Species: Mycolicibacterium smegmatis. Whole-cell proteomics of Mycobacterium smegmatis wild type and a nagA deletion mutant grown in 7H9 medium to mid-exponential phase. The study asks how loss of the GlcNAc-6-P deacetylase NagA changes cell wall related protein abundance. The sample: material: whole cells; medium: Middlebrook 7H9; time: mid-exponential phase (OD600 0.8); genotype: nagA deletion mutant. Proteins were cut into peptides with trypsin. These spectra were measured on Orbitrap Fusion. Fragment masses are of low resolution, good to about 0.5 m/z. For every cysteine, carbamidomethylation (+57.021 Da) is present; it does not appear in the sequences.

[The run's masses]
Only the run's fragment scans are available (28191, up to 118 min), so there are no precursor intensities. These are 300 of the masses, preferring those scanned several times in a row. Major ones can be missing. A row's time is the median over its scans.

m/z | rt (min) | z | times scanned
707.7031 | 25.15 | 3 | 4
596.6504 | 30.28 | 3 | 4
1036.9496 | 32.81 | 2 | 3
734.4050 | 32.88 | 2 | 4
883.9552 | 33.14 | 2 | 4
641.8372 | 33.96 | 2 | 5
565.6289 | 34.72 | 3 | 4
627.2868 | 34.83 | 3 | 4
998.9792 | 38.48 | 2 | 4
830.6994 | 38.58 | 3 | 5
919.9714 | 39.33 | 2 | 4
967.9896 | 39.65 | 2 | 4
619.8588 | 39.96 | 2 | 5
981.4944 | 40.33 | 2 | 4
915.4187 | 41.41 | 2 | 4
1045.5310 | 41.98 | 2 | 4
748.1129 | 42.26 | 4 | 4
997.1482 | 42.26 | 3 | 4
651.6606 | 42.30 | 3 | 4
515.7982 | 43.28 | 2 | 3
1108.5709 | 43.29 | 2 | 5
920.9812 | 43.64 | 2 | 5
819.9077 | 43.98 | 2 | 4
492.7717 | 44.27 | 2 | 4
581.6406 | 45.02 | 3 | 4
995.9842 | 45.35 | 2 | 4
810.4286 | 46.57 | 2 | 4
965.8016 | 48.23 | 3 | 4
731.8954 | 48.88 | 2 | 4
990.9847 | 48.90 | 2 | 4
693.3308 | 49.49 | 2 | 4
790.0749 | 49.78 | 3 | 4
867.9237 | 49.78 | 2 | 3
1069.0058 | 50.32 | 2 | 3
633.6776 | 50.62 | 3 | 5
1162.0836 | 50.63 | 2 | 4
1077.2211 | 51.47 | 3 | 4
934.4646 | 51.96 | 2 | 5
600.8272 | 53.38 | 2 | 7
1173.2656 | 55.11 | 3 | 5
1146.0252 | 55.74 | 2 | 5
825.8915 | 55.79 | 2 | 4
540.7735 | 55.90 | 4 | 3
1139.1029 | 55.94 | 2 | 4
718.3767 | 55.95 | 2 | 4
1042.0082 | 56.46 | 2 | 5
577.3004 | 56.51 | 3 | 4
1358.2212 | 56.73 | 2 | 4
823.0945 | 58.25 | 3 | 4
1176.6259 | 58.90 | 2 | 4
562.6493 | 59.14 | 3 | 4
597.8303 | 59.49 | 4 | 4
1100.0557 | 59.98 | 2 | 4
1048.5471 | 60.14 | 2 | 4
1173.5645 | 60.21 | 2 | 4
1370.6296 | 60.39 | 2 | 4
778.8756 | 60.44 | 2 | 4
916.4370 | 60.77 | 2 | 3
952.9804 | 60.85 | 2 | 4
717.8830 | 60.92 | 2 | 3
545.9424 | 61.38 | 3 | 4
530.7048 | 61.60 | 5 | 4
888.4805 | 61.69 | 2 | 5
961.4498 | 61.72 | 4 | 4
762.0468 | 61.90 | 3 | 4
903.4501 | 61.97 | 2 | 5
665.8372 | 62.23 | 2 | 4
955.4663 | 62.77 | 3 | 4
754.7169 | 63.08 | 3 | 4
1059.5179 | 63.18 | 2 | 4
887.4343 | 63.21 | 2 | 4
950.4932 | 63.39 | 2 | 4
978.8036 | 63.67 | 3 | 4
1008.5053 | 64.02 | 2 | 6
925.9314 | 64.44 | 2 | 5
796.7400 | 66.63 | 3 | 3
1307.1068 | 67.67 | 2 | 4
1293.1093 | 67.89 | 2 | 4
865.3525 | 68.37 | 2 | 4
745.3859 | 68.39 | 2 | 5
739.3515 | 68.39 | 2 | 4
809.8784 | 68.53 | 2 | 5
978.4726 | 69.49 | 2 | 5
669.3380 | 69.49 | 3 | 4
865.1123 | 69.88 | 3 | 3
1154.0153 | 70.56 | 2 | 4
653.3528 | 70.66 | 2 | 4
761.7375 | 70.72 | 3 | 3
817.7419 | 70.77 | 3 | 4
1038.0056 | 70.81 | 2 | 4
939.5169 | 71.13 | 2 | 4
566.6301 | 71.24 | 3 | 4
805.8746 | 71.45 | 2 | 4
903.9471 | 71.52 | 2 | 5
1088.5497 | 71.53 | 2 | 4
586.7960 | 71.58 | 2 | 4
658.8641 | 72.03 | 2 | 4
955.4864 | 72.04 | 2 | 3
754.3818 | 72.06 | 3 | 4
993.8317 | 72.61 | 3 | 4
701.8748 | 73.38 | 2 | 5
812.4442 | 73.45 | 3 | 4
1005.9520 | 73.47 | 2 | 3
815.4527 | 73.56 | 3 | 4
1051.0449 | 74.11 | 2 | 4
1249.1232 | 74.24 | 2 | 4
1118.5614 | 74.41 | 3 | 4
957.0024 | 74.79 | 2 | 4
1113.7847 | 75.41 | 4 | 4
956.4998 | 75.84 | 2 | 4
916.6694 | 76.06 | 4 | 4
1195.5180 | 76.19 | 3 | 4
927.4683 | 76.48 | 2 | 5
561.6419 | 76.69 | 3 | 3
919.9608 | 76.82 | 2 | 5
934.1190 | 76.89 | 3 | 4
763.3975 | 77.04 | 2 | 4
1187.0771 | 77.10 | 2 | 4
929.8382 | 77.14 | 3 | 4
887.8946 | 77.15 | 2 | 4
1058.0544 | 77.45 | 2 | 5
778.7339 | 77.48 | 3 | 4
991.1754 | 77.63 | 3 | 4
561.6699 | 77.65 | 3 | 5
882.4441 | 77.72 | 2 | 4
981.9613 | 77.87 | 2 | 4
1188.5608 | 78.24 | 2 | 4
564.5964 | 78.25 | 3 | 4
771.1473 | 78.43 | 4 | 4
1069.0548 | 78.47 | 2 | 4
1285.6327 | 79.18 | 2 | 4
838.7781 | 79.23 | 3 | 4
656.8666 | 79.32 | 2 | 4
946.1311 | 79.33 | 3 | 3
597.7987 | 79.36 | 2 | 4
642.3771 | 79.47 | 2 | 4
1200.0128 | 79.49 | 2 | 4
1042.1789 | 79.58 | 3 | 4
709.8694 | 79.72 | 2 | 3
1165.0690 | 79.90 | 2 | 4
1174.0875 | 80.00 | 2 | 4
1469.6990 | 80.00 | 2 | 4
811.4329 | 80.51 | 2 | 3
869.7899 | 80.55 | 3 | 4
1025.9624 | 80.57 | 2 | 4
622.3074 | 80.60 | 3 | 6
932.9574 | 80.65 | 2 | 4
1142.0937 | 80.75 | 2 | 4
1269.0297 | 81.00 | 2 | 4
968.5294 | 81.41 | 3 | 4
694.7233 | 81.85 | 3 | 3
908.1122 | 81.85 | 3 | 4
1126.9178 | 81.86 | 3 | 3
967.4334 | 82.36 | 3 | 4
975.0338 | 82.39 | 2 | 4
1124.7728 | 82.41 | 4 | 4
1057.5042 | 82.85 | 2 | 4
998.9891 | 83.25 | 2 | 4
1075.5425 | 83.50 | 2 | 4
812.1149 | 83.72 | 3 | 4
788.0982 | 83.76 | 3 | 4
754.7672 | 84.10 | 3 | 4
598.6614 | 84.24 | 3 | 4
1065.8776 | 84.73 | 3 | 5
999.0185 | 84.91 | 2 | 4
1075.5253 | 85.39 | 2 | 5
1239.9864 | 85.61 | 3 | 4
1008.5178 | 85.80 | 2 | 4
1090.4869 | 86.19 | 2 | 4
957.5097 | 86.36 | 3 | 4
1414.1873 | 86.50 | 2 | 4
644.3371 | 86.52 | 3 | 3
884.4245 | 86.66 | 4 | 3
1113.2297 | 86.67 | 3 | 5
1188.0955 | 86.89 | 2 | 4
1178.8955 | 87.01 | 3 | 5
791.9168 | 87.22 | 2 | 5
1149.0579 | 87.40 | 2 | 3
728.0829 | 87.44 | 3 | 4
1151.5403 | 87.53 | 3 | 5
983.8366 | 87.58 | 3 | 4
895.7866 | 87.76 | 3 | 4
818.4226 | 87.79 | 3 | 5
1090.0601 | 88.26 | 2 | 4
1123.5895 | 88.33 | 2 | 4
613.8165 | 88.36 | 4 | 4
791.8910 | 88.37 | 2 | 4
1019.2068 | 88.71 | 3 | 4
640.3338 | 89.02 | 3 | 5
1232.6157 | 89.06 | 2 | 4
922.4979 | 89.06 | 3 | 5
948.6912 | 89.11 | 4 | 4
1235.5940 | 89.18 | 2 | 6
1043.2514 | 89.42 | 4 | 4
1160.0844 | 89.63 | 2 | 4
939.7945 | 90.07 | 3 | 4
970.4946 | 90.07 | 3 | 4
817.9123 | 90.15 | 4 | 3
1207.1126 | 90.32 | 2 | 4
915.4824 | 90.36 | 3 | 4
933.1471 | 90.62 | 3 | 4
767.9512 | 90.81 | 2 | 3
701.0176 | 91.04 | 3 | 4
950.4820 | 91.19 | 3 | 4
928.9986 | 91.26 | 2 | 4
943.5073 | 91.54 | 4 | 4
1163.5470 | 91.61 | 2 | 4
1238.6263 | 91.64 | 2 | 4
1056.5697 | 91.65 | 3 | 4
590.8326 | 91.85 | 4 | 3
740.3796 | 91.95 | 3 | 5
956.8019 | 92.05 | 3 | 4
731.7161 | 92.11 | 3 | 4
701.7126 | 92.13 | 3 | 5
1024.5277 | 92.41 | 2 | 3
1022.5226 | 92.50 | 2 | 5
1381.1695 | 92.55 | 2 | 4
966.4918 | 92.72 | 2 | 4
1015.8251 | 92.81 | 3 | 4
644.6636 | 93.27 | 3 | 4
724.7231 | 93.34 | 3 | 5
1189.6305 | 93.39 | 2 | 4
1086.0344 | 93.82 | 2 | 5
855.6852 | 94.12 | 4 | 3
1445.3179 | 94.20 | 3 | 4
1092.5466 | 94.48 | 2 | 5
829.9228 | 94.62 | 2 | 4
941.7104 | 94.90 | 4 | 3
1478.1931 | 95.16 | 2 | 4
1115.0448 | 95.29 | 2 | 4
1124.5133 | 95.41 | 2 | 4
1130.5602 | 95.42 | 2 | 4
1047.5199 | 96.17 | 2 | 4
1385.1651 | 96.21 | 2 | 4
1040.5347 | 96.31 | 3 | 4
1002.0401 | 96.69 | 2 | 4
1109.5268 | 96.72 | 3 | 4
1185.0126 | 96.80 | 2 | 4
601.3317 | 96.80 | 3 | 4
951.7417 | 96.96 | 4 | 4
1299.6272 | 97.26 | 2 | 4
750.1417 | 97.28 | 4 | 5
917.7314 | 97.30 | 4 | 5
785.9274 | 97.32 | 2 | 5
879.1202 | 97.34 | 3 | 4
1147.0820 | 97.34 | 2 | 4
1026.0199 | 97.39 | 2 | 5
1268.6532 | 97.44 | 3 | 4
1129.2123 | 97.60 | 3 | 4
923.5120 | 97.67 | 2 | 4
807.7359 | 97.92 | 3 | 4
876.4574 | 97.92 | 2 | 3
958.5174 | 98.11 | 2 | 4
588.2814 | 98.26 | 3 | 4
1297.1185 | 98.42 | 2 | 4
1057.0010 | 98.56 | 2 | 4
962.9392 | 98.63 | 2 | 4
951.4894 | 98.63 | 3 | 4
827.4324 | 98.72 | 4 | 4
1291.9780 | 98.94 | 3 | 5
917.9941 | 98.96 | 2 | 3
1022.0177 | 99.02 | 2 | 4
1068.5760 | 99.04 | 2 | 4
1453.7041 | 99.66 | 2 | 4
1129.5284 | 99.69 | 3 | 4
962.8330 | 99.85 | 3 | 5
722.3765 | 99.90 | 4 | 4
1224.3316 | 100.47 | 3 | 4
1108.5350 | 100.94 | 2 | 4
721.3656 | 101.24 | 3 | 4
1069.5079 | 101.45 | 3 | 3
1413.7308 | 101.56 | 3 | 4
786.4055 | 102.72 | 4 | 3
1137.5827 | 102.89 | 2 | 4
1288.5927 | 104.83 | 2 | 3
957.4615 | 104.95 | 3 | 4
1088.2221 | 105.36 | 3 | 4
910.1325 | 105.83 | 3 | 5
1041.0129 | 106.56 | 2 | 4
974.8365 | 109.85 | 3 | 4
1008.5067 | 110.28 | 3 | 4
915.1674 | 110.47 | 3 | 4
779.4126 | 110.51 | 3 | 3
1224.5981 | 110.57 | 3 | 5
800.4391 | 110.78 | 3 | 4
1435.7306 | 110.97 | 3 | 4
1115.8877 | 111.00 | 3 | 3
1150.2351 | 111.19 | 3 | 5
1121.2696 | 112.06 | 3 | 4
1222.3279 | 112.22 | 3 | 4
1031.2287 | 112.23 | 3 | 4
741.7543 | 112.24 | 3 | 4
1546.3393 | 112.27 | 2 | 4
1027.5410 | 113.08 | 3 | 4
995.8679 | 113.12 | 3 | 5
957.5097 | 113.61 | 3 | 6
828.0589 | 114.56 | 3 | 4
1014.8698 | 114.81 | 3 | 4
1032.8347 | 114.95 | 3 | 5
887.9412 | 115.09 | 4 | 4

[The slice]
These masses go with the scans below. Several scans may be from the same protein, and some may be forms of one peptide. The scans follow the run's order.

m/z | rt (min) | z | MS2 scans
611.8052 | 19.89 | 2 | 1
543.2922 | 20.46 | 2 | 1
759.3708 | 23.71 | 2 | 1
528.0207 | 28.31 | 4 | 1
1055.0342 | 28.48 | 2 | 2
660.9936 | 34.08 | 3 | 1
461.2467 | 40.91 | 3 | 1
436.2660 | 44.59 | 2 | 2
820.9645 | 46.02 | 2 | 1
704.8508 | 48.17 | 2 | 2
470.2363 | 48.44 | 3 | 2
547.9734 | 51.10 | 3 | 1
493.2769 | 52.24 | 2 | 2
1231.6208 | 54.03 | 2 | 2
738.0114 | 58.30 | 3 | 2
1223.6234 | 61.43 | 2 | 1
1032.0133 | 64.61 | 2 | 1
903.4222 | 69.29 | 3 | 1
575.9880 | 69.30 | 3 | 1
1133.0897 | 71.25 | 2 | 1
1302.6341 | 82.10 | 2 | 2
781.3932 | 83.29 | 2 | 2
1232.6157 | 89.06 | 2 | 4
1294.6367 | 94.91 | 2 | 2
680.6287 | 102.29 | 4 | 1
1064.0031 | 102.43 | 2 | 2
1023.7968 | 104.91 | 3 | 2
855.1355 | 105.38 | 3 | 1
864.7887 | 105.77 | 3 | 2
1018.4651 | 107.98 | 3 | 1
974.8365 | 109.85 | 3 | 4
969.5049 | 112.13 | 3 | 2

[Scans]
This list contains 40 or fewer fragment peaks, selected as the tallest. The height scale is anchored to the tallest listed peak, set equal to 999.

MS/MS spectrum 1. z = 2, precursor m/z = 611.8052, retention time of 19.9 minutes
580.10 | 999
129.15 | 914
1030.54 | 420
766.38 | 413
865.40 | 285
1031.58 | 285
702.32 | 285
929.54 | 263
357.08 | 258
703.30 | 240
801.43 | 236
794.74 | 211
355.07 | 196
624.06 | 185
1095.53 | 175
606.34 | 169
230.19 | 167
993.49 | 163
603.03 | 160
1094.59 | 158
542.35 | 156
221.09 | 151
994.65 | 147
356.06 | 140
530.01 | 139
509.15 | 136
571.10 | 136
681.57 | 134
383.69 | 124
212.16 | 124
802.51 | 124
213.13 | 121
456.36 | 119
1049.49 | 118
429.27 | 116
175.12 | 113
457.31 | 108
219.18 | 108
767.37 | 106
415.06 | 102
Proposed peptide: KTQVCGVM(ox)AGR [99%]
Annotation: 175.12: y1, 212.16: b2-H2O, 230.19: b2, 383.69: y7^2+, 429.27: a4, 457.31: b4, 603.03: p-H2O^2+, 606.34: y6, 766.38: y7, 767.37: y7 13C, 865.40: y8, 993.49: y9, 1030.54: b10-H2O, 1031.58: b10-H2O 13C, 1094.59: y10

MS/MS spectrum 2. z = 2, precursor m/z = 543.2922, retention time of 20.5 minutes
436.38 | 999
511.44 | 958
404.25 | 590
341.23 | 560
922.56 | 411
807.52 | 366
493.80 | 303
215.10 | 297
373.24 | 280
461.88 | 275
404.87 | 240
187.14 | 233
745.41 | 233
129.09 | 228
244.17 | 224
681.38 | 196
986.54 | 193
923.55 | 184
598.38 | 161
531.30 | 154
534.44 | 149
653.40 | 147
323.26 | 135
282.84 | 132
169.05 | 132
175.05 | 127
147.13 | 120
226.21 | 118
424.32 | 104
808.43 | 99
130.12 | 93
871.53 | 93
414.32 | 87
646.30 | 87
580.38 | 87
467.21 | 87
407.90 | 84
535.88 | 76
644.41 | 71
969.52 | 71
Proposed peptide: VDGGIRM(ox)PPK [99%]
Annotation: 129.09: y1-H2O, 147.13: y1, 187.14: a2, 215.10: b2, 226.21: y2-H2O, 244.17: y2 or a3, 323.26: y3-H2O, 341.23: y3, 373.24: b7^2+, 407.90: y7^2+, 424.32: b5-H2O, 436.38: y8^2+, 493.80: y9^2+, 534.44: p-H2O^2+, 580.38: b6-H2O, 598.38: b6, 644.41: y5, 745.41: b7, 871.53: y8, 969.52: y9-NH3, 986.54: y9

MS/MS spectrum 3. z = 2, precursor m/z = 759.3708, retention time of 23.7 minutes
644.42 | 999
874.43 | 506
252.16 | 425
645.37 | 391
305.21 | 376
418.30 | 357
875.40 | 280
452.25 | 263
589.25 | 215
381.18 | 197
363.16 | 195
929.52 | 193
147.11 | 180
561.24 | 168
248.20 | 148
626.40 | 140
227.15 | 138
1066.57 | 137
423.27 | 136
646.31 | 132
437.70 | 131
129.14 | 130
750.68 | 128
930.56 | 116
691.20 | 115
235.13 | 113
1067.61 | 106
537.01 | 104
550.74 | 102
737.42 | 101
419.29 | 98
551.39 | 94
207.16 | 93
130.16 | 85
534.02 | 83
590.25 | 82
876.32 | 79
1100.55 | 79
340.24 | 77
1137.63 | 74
Proposed peptide: HNEAHGIDPELGTK [99%]
Annotation: 129.14: y1-H2O, 147.11: y1, 235.13: b2-NH3, 248.20: y2, 252.16: b2, 305.21: y3, 363.16: b3-H2O, 381.18: b3, 418.30: y4, 419.29: y4 13C, 437.70: b8^2+, 452.25: b4, 534.02: y10^2+, 550.74: b10^2+, 561.24: a5, 589.25: b5, 590.25: b5 13C, 626.40: y6-H2O, 644.42: y6, 645.37: y6 13C, 646.31: b6, 691.20: y13^2+, 750.68: p-H2O^2+, 874.43: b8, 875.40: b8 13C, 929.52: y9, 930.56: y9 13C, 1066.57: y10, 1067.61: y10 13C, 1100.55: b10, 1137.63: y11

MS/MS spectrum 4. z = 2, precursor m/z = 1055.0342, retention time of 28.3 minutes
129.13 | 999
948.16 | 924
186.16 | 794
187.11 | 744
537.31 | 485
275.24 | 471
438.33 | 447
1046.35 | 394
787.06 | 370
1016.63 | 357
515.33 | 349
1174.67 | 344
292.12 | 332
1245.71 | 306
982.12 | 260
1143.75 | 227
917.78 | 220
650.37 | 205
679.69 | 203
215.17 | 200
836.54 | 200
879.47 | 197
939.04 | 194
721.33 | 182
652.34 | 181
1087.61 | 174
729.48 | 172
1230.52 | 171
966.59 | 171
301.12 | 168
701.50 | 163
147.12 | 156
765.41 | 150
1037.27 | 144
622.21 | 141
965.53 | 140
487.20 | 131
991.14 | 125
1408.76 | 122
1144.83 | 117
Proposed peptide: TIGKDGEYASAHNLDVYKK [99%]
Annotation: 129.13: y1-H2O, 147.12: y1, 215.17: b2, 275.24: y2, 438.33: y3, 515.33: b5, 537.31: y4, 652.34: y5, 701.50: b7, 729.48: b14^2+, 765.41: y6, 787.06: b15^2+, 836.54: a8 or b16^2+, 879.47: y7, 939.04: y17-H2O^2+, 948.16: y17^2+, 982.12: b18^2+, 1016.63: y8, 1046.35: p-H2O^2+, 1087.61: y9, 1174.67: y10, 1230.52: b12, 1245.71: y11, 1408.76: y12

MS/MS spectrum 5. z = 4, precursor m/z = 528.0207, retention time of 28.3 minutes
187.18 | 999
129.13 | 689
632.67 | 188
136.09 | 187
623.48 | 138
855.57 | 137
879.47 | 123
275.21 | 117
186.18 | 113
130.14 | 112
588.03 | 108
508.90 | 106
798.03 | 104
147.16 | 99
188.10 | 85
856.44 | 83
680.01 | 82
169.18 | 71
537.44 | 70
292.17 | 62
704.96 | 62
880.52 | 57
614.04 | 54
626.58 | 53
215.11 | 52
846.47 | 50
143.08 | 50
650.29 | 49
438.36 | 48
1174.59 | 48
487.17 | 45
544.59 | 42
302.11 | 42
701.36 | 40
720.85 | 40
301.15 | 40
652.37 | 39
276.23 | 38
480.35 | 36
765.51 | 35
The same neutral mass as scan 4, at another charge and at about the same time. Shared peaks include scan 4's y1, y2, y3, y4, y5, y6, y7 and y10.
Proposed peptide: TIGKDGEYASAHNLDVYKK [99%]
Annotation: 129.13: y1-H2O, 136.09: immonium Y, 147.16: y1, 187.18: a2, 215.11: b2, 275.21: y2, 438.36: y3, 508.90: y8^2+, 537.44: y4, 544.59: y9^2+, 588.03: y10^2+, 623.48: y11^2+, 632.67: y17^3+, 652.37: y5, 701.36: b7, 704.96: y12^2+, 765.51: y6, 798.03: y14^2+, 855.57: y15^2+, 879.47: y7, 880.52: y7 13C, 1174.59: y10

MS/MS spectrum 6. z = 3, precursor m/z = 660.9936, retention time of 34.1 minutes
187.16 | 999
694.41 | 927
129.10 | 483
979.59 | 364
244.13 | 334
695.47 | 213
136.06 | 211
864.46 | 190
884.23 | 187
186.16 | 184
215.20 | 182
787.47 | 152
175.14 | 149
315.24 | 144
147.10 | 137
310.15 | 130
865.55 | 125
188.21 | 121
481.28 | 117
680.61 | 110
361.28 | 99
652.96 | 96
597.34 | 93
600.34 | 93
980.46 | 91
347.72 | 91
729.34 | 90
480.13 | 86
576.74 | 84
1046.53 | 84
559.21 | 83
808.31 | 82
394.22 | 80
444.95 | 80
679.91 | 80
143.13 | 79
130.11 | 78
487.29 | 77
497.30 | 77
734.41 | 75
Compared with scan 5, this peptide measures about 128.09 Da lighter. The peaks in common include that scan's b2 and y1. Shifted by that mass, divided by the ion's charge: that scan's y3 to 310.15 (y2 here), y8^2+ to 444.95 (y7^2+ here), y10 to 1046.53 (y9 here), y11^2+ to 559.21 (y10^2+ here).
Proposed peptide: TIGKDGEYASAHNLDVYK [90%]
Annotation: 129.10: y1-H2O, 136.06: immonium Y, 147.10: y1, 187.16: a2, 215.20: b2, 244.13: a3, 310.15: y2, 444.95: y7^2+, 487.29: a5, 497.30: b5-H2O, 559.21: y10^2+, 729.34: b14^2+, 864.46: b8, 865.55: b8 13C, 884.23: y16^2+, 1046.53: y9

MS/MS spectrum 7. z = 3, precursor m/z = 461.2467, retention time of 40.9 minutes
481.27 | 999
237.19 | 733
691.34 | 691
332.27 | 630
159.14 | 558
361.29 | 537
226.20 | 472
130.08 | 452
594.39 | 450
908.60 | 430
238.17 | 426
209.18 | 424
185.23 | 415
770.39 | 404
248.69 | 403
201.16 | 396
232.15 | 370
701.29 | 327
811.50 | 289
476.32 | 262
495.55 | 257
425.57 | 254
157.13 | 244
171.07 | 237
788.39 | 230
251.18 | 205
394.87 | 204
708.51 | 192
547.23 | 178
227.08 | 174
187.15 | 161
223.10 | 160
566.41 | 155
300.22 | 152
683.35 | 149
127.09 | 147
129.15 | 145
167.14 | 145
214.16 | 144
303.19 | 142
Proposed peptide: HVIMLPSGADSVR [99%]
Annotation: 157.13: y1-H2O, 209.18: a2, 237.19: b2, 332.27: b3-H2O, 361.29: y3, 394.87: y8^2+, 476.32: y4, 481.27: b4, 547.23: y5, 566.41: a5, 594.39: b5, 691.34: y7, 788.39: y8

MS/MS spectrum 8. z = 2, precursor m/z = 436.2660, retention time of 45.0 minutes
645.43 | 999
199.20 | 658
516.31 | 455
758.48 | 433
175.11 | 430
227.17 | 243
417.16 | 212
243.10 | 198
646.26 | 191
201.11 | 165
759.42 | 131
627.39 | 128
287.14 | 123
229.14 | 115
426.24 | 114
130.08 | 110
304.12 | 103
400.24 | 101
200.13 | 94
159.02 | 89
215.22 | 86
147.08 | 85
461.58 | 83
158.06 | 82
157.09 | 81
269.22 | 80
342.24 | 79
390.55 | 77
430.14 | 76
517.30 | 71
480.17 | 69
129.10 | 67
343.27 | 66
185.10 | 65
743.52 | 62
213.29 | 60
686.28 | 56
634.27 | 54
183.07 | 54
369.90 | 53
Proposed peptide: ILEVIER [99%]
Annotation: 157.09: y1-H2O, 158.06: y1-NH3, 175.11: y1, 199.20: a2, 227.17: b2, 287.14: y2-NH3, 304.12: y2, 400.24: y3-NH3, 417.16: y3, 516.31: y4, 517.30: y4 13C, 627.39: y5-H2O, 645.43: y5, 646.26: y5 13C, 758.48: y6, 759.42: y6 13C

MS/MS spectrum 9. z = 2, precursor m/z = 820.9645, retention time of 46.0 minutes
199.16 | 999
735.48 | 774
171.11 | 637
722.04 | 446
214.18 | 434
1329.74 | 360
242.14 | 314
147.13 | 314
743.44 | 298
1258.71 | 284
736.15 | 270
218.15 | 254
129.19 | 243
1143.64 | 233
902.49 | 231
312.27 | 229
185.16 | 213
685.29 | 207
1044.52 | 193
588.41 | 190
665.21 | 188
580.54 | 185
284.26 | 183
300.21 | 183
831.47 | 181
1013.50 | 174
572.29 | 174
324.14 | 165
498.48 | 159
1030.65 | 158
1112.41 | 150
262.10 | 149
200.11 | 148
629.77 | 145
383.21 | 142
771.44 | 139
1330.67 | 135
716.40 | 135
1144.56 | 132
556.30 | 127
Proposed peptide: VVIADLQADKGEALAK [99%]
Annotation: 129.19: y1-H2O, 147.13: y1, 171.11: a2, 199.16: b2, 218.15: y2, 284.26: a3, 312.27: b3, 383.21: b4, 498.48: b5, 572.29: y11^2+, 588.41: y6, 629.77: y12^2+, 716.40: y7, 722.04: y14^2+, 771.44: y15^2+, 831.47: y8, 902.49: y9, 1013.50: y10-NH3, 1030.65: y10, 1143.64: y11, 1144.56: y11 13C, 1258.71: y12, 1329.74: y13, 1330.67: y13 13C

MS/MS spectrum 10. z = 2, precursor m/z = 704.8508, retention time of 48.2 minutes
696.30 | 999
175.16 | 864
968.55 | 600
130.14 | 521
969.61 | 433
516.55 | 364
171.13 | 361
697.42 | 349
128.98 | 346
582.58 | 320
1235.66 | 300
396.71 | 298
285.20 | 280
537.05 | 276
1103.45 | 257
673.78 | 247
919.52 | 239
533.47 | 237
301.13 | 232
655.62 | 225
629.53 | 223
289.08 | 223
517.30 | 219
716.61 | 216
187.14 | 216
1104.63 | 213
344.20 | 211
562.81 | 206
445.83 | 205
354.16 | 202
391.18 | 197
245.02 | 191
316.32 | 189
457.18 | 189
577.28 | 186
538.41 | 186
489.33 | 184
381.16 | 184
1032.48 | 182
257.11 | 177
Proposed peptide: HFRPEFFAAMR [99%]
Annotation: 175.16: y1, 257.11: a2, 285.20: b2, 289.08: y2-NH3, 538.41: b4, 562.81: y9^2+, 696.30: p-H2O^2+, 968.55: y8, 969.61: y8 13C, 1032.48: b8, 1103.45: b9, 1104.63: b9 13C

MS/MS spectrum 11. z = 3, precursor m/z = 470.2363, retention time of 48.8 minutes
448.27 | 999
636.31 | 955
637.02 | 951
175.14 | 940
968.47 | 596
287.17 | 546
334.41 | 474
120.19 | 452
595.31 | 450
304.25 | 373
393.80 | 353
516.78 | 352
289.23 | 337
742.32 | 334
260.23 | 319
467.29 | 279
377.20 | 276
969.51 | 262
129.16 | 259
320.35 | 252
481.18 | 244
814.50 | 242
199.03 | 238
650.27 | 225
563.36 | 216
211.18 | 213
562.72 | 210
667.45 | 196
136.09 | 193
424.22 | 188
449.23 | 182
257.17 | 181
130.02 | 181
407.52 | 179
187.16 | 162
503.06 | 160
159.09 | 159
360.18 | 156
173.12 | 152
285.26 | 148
Same neutral mass as scan 10, in a different charge state. Shared peaks include that scan's b2, y1, y8 and y9^2+.
Proposed peptide: HFRPEFFAAMR [99%]
Annotation: 120.19: immonium F, 175.14: y1, 257.17: a2, 285.26: b2, 334.41: b5^2+, 360.18: y3-NH3, 377.20: y3, 407.52: b6^2+, 424.22: b3-NH3, 448.27: y4, 449.23: y4 13C, 481.18: b7^2+, 516.78: b8^2+, 562.72: y9^2+, 595.31: y5, 636.31: y10^2+, 650.27: b5-NH3, 667.45: b5, 742.32: y6, 814.50: b6, 968.47: y8, 969.51: y8 13C

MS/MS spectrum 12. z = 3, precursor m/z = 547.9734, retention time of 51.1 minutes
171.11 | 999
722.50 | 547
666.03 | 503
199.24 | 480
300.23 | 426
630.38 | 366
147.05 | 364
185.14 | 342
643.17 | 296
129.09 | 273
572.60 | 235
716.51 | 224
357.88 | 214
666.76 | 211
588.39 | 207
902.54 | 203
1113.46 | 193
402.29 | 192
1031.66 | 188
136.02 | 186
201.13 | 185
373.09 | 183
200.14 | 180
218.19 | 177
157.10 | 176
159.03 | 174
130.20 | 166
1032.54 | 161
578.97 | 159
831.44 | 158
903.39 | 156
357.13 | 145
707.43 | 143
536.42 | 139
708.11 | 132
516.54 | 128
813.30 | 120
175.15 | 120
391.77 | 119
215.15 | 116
Against scan 9, the neutral mass is about 0.98 Da heavier. Recurring here: scan 9's b2, y1, y2, y6, y7, y8 and y9.
Proposed peptide: VVIADLQ(deam)ADKGEALAK [98%]
Annotation: 147.05: y1, 171.11: a2, 199.24: b2, 201.13: y2-NH3, 218.19: y2, 402.29: y4, 516.54: y10^2+, 588.39: y6, 630.38: y12^2+, 666.03: y13^2+, 716.51: y7, 722.50: y14^2+ or b7-H2O, 831.44: y8, 902.54: y9, 1031.66: y10

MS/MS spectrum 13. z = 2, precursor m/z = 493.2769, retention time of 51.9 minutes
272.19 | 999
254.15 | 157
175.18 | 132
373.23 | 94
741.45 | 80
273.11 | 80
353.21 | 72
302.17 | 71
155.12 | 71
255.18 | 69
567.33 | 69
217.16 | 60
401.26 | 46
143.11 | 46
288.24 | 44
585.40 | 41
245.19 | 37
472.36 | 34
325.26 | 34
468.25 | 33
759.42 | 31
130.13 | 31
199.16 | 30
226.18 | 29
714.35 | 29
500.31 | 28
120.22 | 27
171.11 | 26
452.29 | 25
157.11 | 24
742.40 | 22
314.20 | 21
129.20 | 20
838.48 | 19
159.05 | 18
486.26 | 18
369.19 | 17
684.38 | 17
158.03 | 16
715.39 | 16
Proposed peptide: FPGVVVDPR [99%]
Annotation: 157.11: y1-H2O, 175.18: y1, 217.16: a2, 245.19: b2, 254.15: y2-H2O, 272.19: y2, 302.17: b3, 369.19: y3-H2O, 373.23: a4, 401.26: b4, 468.25: y4-H2O, 472.36: a5, 500.31: b5, 567.33: y5-H2O, 585.40: y5, 714.35: b7, 715.39: b7 13C, 741.45: y7, 742.40: y7 13C

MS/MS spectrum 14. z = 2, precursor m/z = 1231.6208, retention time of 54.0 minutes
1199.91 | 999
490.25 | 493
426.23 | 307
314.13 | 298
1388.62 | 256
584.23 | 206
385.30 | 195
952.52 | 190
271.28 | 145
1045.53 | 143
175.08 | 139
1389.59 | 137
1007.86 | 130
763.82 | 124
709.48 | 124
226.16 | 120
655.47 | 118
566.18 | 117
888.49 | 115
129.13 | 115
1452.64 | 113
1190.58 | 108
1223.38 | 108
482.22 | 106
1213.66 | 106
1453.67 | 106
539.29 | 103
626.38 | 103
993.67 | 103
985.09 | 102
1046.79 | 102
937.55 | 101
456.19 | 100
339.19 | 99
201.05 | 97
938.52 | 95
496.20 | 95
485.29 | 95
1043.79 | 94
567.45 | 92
Proposed peptide: AELAQAALNKPSNSDIYSVPM(ox)AR [90%]
Annotation: 175.08: y1, 201.05: b2, 314.13: b3, 385.30: b4, 485.29: a5, 490.25: y4, 496.20: b5-NH3, 566.18: b6-H2O, 584.23: b6, 655.47: b7, 937.55: b18^2+, 952.52: y8, 1452.64: y13, 1453.67: y13 13C

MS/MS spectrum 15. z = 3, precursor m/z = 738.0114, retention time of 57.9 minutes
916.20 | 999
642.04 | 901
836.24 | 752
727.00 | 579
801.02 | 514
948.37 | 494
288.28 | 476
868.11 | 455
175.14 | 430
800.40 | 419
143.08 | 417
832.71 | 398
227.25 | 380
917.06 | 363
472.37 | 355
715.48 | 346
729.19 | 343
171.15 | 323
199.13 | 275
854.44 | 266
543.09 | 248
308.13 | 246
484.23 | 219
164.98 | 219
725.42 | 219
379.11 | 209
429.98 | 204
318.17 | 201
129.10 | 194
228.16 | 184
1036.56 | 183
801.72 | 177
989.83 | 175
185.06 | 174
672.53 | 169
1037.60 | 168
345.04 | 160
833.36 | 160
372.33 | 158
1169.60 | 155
Proposed peptide: GLM(ox)CAFSM(ox)PTPEDRDALIR [99%]
Annotation: 143.08: a2, 171.15: b2, 175.14: y1, 288.28: y2, 318.17: b3, 372.33: y6^2+, 429.98: y7^2+, 472.37: y4, 543.09: y9^2+, 642.04: y11^2+, 715.48: y12^2+, 725.42: y6-H2O, 832.71: y14^2+, 868.11: y15^2+, 948.37: y16^2+

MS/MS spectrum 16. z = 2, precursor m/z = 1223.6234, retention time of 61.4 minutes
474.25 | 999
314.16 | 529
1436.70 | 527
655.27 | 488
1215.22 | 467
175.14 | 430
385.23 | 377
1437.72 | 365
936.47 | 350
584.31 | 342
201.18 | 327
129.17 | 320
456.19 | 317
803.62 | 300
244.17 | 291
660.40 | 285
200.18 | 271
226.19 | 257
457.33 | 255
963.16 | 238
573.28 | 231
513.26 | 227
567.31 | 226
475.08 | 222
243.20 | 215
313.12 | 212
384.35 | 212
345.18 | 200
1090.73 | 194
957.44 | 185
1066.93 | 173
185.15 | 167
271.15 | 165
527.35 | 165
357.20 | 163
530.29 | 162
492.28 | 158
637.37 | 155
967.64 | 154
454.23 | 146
Relative to scan 14, the neutral mass is about 15.99 Da lighter. Shared peaks include that scan's b2, b3, b4, b6, b7 and y1. Shifted by that mass: scan 14's y4 to 474.25, y8 to 936.47, y13 to 1436.70.
Proposed peptide: AELAQAALNKPSNSDIYSVPMAR [99%]
Annotation: 175.14: y1, 201.18: b2, 314.16: b3, 357.20: a4, 385.23: b4, 456.19: y4-H2O, 474.25: y4, 475.08: y4 13C, 513.26: b5, 567.31: b6-NH3, 573.28: y5, 584.31: b6, 637.37: b7-H2O, 655.27: b7, 660.40: y6, 936.47: y8, 967.64: y18^2+, 1066.93: y20^2+, 1436.70: y13, 1437.72: y13 13C

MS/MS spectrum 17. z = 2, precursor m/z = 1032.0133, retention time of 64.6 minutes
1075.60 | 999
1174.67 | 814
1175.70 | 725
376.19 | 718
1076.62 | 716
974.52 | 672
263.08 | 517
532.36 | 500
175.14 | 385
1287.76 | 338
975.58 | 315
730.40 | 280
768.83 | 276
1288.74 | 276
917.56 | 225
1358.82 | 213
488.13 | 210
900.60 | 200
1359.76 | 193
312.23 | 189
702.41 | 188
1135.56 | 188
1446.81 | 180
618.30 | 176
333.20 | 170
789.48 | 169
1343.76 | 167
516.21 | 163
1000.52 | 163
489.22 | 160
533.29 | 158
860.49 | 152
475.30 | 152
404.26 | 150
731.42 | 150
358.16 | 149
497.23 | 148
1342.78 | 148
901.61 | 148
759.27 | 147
Proposed peptide: M(ox)DINGASAIVTGGASGIGAASAR [99%]
Annotation: 175.14: y1, 263.08: b2, 333.20: y3, 358.16: b3-H2O, 376.19: b3, 404.26: y4, 475.30: y5, 488.13: y12^2+, 532.36: y6, 533.29: y6 13C, 618.30: b6, 702.41: y8, 759.27: b8-NH3 or y18^2+, 789.48: y9, 860.49: y10, 917.56: y11, 974.52: y12, 975.58: y12 13C, 1075.60: y13, 1076.62: y13 13C, 1174.67: y14, 1175.70: y14 13C, 1287.76: y15, 1288.74: y15 13C, 1343.76: b15-H2O, 1358.82: y16, 1359.76: y16 13C

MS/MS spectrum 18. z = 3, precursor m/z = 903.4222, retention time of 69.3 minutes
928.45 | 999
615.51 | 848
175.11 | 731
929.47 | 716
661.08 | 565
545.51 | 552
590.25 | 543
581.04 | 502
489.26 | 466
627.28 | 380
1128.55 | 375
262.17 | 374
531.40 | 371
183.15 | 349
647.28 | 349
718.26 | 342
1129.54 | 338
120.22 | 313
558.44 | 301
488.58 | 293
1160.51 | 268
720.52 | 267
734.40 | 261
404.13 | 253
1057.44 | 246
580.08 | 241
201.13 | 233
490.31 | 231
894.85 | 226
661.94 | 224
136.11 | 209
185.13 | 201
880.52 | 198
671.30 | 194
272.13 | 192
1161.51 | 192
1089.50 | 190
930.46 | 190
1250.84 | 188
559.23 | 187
Proposed peptide: AAFEAHPHDIACFIAEPIQGEGGDR [99%]
Annotation: 120.22: immonium F, 175.11: y1, 262.17: a3, 272.13: b3-H2O or y2-H2O, 404.13: y4, 488.58: b9^2+, 545.51: b10^2+, 581.04: b11^2+, 590.25: y6, 627.28: b6, 661.08: b12^2+, 718.26: y7, 734.40: b13^2+, 928.45: y9, 929.47: y9 13C, 1057.44: y10, 1089.50: b10, 1128.55: y11, 1129.54: y11 13C, 1160.51: b11, 1161.51: b11 13C

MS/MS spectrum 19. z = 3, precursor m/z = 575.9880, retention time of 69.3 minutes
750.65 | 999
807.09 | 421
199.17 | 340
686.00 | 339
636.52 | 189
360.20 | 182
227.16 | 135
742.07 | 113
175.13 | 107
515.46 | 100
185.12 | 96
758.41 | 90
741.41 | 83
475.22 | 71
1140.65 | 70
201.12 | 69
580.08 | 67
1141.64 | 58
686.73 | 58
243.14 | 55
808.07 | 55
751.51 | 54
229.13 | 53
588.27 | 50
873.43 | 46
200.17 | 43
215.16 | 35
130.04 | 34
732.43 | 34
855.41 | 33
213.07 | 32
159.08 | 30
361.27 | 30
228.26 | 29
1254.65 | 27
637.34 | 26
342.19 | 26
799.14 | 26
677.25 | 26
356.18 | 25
Proposed peptide: ILEVIERDGLLDNAR [99%]
Annotation: 175.13: y1, 199.17: a2, 227.16: b2, 229.13: y2-NH3, 342.19: y3-H2O, 356.18: b3, 360.20: y3, 361.27: y3 13C, 475.22: y4, 515.46: y9^2+, 580.08: y10^2+, 588.27: y5, 636.52: y11^2+, 686.00: y12^2+, 742.07: y13-NH3^2+, 750.65: y13^2+, 758.41: y7, 807.09: y14^2+, 855.41: y8-H2O, 873.43: y8, 1140.65: y10-H2O, 1141.64: y10-H2O 13C, 1254.65: y11-NH3

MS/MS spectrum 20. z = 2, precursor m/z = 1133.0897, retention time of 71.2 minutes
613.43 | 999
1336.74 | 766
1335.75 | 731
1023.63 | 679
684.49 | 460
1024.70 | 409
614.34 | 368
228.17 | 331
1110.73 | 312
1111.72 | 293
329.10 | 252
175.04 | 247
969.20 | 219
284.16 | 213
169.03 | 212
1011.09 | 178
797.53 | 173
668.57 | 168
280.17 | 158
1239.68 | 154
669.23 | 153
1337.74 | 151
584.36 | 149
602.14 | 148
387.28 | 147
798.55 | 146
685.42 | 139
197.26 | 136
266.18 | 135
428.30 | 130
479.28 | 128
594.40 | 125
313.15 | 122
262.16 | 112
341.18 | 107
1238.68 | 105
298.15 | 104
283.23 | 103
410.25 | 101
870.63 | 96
Proposed peptide: LNTPVSGSSSPGASPELAPELVR [99%]
Annotation: 175.04: y1, 228.17: b2, 329.10: b3, 387.28: y3, 584.36: a6, 594.40: b6-H2O, 613.43: y5, 614.34: y5 13C, 668.57: y13^2+, 684.49: y6, 685.42: y6 13C, 797.53: y7, 969.20: y20^2+, 1023.63: y9, 1024.70: y9 13C, 1110.73: y10, 1238.68: y12, 1335.75: y13, 1336.74: y13 13C

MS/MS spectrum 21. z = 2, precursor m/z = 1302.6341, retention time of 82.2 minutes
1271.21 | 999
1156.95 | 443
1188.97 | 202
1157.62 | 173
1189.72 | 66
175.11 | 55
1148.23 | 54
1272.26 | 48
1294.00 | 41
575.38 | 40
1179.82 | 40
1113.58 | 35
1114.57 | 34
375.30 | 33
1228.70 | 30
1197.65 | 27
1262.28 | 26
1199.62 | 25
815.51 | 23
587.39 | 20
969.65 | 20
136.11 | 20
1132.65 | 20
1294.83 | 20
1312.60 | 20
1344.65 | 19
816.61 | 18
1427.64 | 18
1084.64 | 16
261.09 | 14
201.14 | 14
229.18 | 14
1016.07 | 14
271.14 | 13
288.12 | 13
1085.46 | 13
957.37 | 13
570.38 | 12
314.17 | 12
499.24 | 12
Proposed peptide: IDAPYVRPGLDDDAM(ox)AALEAESLR [90%]
Annotation: 136.11: immonium Y, 175.11: y1, 201.14: a2, 229.18: b2, 375.30: y3, 575.38: y5, 815.51: b7, 969.65: b9, 1188.97: y22^2+, 1197.65: b11

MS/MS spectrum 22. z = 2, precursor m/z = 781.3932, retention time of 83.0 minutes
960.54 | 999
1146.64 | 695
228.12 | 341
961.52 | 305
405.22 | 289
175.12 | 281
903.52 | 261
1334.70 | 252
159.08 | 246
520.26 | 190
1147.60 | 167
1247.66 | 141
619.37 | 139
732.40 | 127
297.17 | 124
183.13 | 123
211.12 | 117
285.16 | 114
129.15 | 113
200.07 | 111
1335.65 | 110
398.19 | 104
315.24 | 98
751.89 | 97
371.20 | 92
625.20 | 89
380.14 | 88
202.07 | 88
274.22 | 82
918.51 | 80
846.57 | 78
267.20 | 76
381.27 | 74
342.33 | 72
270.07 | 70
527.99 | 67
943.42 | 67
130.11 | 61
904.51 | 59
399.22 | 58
Proposed peptide: INSTWGGNLVDMVR [99%]
Annotation: 159.08: immonium W, 175.12: y1, 200.07: a2, 211.12: b2-NH3, 228.12: b2, 274.22: y2, 297.17: b3-H2O, 315.24: b3, 398.19: b4-H2O, 405.22: y3, 520.26: y4, 619.37: y5, 732.40: y6, 846.57: y7, 903.52: y8, 904.51: y8 13C, 960.54: y9, 961.52: y9 13C, 1146.64: y10, 1147.60: y10 13C, 1247.66: y11, 1334.70: y12, 1335.65: y12 13C

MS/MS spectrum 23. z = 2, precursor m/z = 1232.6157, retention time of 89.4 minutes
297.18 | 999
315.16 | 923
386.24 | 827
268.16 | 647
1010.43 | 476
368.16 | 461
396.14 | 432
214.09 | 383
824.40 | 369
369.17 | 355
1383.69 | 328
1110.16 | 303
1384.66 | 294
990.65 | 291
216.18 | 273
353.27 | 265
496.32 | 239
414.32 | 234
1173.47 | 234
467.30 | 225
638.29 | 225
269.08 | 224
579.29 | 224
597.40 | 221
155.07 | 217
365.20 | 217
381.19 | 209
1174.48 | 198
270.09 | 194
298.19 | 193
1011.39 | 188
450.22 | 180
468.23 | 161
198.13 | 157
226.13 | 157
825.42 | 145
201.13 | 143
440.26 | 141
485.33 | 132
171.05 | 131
Proposed peptide: VNTVAPGLIDTPIYGEGEGSEAFK [90%]
Annotation: 214.09: b2, 297.18: b3-H2O, 315.16: b3, 365.20: y3, 386.24: a4, 396.14: b4-H2O, 414.32: b4, 467.30: b5-H2O, 485.33: b5, 638.29: y6, 824.40: y8, 825.42: y8 13C, 990.65: y19^2+, 1010.43: y10, 1011.39: y10 13C, 1173.47: y11, 1174.48: y11 13C, 1383.69: y13, 1384.66: y13 13C

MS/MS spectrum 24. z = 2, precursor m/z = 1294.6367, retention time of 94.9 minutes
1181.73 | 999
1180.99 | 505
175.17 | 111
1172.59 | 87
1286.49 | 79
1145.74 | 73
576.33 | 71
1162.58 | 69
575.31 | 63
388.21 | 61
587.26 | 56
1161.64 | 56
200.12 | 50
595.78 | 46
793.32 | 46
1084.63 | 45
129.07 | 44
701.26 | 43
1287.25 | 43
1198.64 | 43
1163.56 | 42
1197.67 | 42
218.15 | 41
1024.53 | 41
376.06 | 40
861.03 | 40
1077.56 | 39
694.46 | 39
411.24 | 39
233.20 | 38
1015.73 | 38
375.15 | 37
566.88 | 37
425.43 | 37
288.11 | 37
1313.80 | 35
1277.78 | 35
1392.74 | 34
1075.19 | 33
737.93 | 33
Against scan 21, the neutral mass is about 15.99 Da lighter. Shared peaks include that scan's b11, y1, y3 and y5. Moved by the same mass, divided by the ion's charge: scan 21's y22^2+ to 1180.99.
Proposed peptide: IDAPYVRPGLDDDAMAALEAESLR [90%]
Annotation: 175.17: y1, 288.11: y2, 375.15: y3, 575.31: y5, 1161.64: y11, 1180.99: y22^2+, 1197.67: b11

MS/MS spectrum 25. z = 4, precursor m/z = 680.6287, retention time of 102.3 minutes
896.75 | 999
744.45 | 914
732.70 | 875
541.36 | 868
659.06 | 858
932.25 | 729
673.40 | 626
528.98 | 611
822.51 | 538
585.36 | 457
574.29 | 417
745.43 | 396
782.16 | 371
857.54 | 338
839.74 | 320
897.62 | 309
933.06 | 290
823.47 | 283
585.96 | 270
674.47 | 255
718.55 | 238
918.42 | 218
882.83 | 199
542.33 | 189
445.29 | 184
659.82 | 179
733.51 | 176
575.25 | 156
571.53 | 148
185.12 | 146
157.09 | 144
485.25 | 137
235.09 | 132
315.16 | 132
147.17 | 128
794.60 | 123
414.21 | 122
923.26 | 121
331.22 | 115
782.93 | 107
Proposed peptide: RVLGDPALPHLFFVDGGALAVENALK [99%]
Annotation: 147.17: y1, 185.12: b3^2+, 331.22: y3, 445.29: y4, 528.98: b10^2+, 541.36: b5, 542.33: b5 13C, 574.29: y5, 575.25: y5 13C, 585.36: b11^2+, 659.06: b12^2+, 673.40: y6, 674.47: y6 13C, 732.70: b13^2+, 744.45: y7, 745.43: y7 13C, 782.16: b14^2+, 822.51: b8, 823.47: b8 13C, 839.74: b15^2+, 857.54: y8, 896.75: b17^2+, 923.26: b18-H2O^2+, 932.25: b18^2+

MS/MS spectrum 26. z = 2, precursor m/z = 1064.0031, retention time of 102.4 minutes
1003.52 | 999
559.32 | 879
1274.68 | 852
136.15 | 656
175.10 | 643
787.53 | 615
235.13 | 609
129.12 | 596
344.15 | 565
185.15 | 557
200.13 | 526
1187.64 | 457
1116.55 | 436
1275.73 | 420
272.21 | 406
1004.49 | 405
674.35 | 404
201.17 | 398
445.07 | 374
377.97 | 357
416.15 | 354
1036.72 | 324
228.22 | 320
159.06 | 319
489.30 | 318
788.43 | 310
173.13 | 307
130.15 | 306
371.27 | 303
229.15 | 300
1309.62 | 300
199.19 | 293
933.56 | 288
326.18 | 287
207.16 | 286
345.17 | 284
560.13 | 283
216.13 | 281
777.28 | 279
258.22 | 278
Proposed peptide: YALDDFQSAITDLDNGNVR [99%]
Annotation: 175.10: y1, 207.16: a2, 235.13: b2, 559.32: y5, 560.13: y5 13C, 674.35: y6, 787.53: y7, 788.43: y7 13C, 1003.52: y9, 1004.49: y9 13C, 1116.55: y10, 1187.64: y11, 1274.68: y12, 1275.73: y12 13C

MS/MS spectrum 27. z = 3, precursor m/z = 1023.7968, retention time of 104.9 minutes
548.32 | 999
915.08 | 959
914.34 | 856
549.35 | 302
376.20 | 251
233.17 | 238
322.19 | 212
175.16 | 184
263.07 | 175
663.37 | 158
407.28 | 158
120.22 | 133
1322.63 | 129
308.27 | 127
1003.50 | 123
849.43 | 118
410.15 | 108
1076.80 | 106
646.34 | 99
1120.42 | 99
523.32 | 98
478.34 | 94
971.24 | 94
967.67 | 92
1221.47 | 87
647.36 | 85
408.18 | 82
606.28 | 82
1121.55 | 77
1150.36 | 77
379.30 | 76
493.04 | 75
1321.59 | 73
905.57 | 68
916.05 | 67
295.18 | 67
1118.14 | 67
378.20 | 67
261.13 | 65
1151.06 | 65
Proposed peptide: FLDM(ox)FTFFASSALGM(ox)NHSALADDPEFR [90%]
Annotation: 175.16: y1, 233.17: a2, 261.13: b2, 322.19: y2, 376.20: b3, 523.32: b4, 548.32: y4, 549.35: y4 13C, 646.34: y5-NH3, 663.37: y5, 849.43: y7, 915.08: y17-H2O^2+, 967.67: y18^2+, 1076.80: y20^2+, 1120.42: y10, 1121.55: y10 13C, 1150.36: y21^2+

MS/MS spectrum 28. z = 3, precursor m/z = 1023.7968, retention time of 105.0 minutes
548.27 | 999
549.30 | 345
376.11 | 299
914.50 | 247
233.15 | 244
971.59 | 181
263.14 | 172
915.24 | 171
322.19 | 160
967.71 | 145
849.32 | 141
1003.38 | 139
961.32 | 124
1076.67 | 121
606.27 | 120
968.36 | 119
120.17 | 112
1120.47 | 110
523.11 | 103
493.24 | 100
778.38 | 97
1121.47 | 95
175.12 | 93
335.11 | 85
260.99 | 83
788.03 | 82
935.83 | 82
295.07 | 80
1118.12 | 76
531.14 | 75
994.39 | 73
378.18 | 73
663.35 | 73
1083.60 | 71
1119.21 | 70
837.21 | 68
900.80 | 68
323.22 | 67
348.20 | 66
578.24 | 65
Same precursor as scan 27 and at about the same time. Recurring here: scan 27's y1, y2, y4, y5, y7, y10, y18^2+ and y20^2+.
Proposed peptide: FLDM(ox)FTFFASSALGM(ox)NHSALADDPEFR [99%]
Annotation: 120.17: immonium F, 175.12: y1, 233.15: a2, 260.99: b2, 322.19: y2, 348.20: a3, 376.11: b3, 523.11: b4, 531.14: y4-NH3, 548.27: y4, 549.30: y4 13C, 663.35: y5, 778.38: y6, 849.32: y7, 967.71: y18^2+, 1003.38: y19^2+, 1076.67: y20^2+, 1120.47: y10, 1121.47: y10 13C

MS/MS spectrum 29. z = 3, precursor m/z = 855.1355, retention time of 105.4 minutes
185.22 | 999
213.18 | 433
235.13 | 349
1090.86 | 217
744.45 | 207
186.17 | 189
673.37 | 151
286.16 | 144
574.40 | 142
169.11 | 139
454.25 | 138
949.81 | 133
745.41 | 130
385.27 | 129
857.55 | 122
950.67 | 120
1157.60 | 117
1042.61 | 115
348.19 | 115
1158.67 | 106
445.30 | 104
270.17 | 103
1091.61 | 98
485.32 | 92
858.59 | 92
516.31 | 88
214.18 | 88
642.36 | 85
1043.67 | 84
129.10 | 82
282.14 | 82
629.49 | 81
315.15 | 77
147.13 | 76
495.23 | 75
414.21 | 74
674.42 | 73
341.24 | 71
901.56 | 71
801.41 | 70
Against scan 25, the neutral mass is about 156.10 Da lighter. Recurring here: scan 25's y1, y4, y5, y6, y7 and y8. Shifted by that mass: scan 25's b5 to 385.27 (b4 here).
Proposed peptide: VLGDPALPHLFFVDGGALAVENALK [99%]
Annotation: 129.10: y1-H2O, 147.13: y1, 185.22: a2, 213.18: b2, 270.17: b3, 385.27: b4, 445.30: y4, 454.25: a5, 574.40: y5, 673.37: y6, 674.42: y6 13C, 744.45: y7, 857.55: y8, 949.81: y18^2+, 1042.61: y11, 1043.67: y11 13C, 1157.60: y12, 1158.67: y12 13C

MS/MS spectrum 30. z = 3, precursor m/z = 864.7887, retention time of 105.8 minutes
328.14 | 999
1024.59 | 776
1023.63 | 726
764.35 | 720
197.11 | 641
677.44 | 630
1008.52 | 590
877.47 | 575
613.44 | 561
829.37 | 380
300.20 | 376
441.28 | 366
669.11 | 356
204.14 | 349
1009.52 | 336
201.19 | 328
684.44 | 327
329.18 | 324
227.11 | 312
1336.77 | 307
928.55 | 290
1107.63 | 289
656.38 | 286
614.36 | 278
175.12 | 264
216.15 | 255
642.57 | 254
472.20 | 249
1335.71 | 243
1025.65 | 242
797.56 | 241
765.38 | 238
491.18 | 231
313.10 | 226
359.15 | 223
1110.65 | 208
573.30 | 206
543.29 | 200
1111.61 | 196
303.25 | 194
Compared with scan 20, this peptide measures about 327.18 Da heavier. Shared peaks include that scan's y1, y5, y6, y7, y9, y10 and y13. Moved by the same mass: scan 20's b3 to 656.38 (b6 here).
Proposed peptide: (ac)-TALLNTPVSGSSSPGASPELAPELVR [90%]
Annotation: 175.12: y1, 197.11: b2-H2O, 300.20: a3, 328.14: b3, 441.28: b4, 613.44: y5, 614.36: y5 13C, 656.38: b6, 684.44: y6, 797.56: y7, 1023.63: y9, 1110.65: y10, 1335.71: y13

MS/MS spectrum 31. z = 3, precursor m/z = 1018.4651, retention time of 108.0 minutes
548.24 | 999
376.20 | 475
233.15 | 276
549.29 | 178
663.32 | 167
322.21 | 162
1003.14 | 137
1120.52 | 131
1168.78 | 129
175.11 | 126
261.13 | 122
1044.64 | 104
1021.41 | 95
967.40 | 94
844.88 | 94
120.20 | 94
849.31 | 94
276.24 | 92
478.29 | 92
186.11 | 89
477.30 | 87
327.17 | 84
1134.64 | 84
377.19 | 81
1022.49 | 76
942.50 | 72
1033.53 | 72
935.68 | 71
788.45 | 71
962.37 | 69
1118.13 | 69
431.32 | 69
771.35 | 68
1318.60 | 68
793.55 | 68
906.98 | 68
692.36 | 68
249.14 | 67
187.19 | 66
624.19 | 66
Against scan 27, this peptide measures about 16.00 Da lighter. The peaks in common include that scan's b2, b3, y1, y2, y4, y5 and y7.
Proposed peptide: FLDMFTFFASSALGM(ox)NHSALADDPEFR [99%]
Annotation: 175.11: y1, 233.15: a2, 261.13: b2, 322.21: y2, 376.20: b3, 377.19: b3 13C, 548.24: y4, 549.29: y4 13C, 663.32: y5, 788.45: y14^2+, 844.88: y15^2+, 849.31: y7, 962.37: y8, 967.40: y18^2+ or b17^2+, 1003.14: y19^2+, 1021.41: a8, 1033.53: y9, 1120.52: y10 or b9

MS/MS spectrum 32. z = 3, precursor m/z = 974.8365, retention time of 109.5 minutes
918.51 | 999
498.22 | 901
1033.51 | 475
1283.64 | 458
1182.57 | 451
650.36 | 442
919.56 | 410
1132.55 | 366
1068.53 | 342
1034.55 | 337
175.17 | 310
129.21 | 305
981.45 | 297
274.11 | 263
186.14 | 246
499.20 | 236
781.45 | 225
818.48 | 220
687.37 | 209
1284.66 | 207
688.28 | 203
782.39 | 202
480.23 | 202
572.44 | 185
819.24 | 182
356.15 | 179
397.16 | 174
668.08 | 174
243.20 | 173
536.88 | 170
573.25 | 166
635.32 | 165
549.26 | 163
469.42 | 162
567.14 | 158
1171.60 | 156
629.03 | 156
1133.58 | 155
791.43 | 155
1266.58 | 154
Proposed peptide: LGKPEELASM(ox)VIELITNSYMNAEVVR [90%]
Annotation: 175.17: y1, 274.11: y2, 356.15: y3-NH3, 536.88: b10^2+, 687.37: y6, 818.48: y7, 918.51: y24^3+, 981.45: y8, 1068.53: y9, 1171.60: b11, 1182.57: y10, 1266.58: y11-NH3 or b23-H2O^2+, 1283.64: y11

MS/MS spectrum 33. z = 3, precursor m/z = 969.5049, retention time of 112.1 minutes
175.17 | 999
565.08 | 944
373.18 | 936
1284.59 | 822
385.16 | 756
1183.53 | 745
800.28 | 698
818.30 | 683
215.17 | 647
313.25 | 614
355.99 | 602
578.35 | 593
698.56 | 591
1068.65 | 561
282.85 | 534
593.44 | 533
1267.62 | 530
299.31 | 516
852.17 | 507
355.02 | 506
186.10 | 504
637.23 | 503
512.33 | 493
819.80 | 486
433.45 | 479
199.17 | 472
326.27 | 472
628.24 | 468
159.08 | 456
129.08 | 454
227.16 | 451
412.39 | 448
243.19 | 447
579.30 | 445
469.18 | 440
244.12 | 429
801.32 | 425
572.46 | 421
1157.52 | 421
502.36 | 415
Against scan 32, this peptide measures about 15.99 Da lighter. The peaks in common include scan 32's y1, y7 and y9.
Proposed peptide: LGKPEELASMVIELITNSYMNAEVVR [90%]
Annotation: 175.17: y1, 299.31: b3, 373.18: y3, 502.36: y4, 578.35: b11^2+, 818.30: y7, 819.80: y14^2+, 1068.65: y9, 1267.62: b23^2+

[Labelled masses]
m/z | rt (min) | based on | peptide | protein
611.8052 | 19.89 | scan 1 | KTQVCGVM(ox)AGR | lat
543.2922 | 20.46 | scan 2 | VDGGIRM(ox)PPK | Short-chain dehydrogenase/reductase SDR (I7F4Z3)
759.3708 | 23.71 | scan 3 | HNEAHGIDPELGTK | lat
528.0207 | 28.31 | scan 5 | TIGKDGEYASAHNLDVYKK | Short-chain dehydrogenase/reductase SDR (I7F4Z3)
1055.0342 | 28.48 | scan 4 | TIGKDGEYASAHNLDVYKK | Short-chain dehydrogenase/reductase SDR (I7F4Z3)
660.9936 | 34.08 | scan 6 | TIGKDGEYASAHNLDVYK | Short-chain dehydrogenase/reductase SDR (I7F4Z3)
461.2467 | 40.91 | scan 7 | HVIMLPSGADSVR | lat
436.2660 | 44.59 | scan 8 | ILEVIER | lat
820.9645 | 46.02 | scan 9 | VVIADLQADKGEALAK | Short-chain dehydrogenase/reductase SDR (I7F4Z3)
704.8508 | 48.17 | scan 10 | HFRPEFFAAMR | lat
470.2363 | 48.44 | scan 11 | HFRPEFFAAMR | lat
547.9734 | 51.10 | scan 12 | VVIADLQ(deam)ADKGEALAK | Short-chain dehydrogenase/reductase SDR (I7F4Z3)
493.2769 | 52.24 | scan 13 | FPGVVVDPR | lat
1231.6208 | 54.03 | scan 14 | AELAQAALNKPSNSDIYSVPM(ox)AR | lat
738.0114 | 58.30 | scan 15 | GLM(ox)CAFSM(ox)PTPEDRDALIR | lat
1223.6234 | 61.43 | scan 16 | AELAQAALNKPSNSDIYSVPMAR | lat
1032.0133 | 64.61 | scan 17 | M(ox)DINGASAIVTGGASGIGAASAR | Short-chain dehydrogenase/reductase SDR (I7F4Z3)
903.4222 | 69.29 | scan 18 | AAFEAHPHDIACFIAEPIQGEGGDR | lat
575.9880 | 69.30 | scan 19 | ILEVIERDGLLDNAR | lat
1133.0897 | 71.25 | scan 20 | LNTPVSGSSSPGASPELAPELVR | lat
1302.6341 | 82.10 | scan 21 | IDAPYVRPGLDDDAM(ox)AALEAESLR | lat
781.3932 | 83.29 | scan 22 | INSTWGGNLVDMVR | lat
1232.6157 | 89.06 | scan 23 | VNTVAPGLIDTPIYGEGEGSEAFK | Short-chain dehydrogenase/reductase SDR (I7F4Z3)
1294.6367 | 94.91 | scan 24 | IDAPYVRPGLDDDAMAALEAESLR | lat
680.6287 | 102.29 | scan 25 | RVLGDPALPHLFFVDGGALAVENALK | lat
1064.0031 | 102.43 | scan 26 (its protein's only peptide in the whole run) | YALDDFQSAITDLDNGNVR | Alcohol dehydrogenase (A0QTV3) (rests on one peptide)
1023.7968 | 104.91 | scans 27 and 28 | FLDM(ox)FTFFASSALGM(ox)NHSALADDPEFR | lat
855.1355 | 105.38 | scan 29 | VLGDPALPHLFFVDGGALAVENALK | lat
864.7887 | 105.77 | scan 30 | (ac)-TALLNTPVSGSSSPGASPELAPELVR | lat
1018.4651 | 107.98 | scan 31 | FLDMFTFFASSALGM(ox)NHSALADDPEFR | lat
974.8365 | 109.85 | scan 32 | LGKPEELASM(ox)VIELITNSYMNAEVVR | Short-chain dehydrogenase/reductase SDR (I7F4Z3)
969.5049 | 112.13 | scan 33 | LGKPEELASMVIELITNSYMNAEVVR | Short-chain dehydrogenase/reductase SDR (I7F4Z3)

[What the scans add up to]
- Scans 1, 3, 7, 8, 10, 11, 13, 14, 15, 16, 18, 19, 20, 21, 22, 24, 25, 27, 28, 29, 30 and 31: 17 peptides of L-lysine-epsilon aminotransferase (lat, I7FH82). These scans cover residues 2-27, 62-111, 118-143, 152-165, 202-225, 229-264, 307-317, 333-346, 350-364, 381-389, 392-410 and 416-428 of its 454 residues.
- Scans 2, 4, 5, 6, 9, 12, 17, 23, 32 and 33: 7 peptides of Short-chain dehydrogenase/reductase SDR (MSMEI_0209, I7F4Z3). These scans cover residues 1-23, 32-47, 92-110, 187-210 and 223-258 of its 258 residues.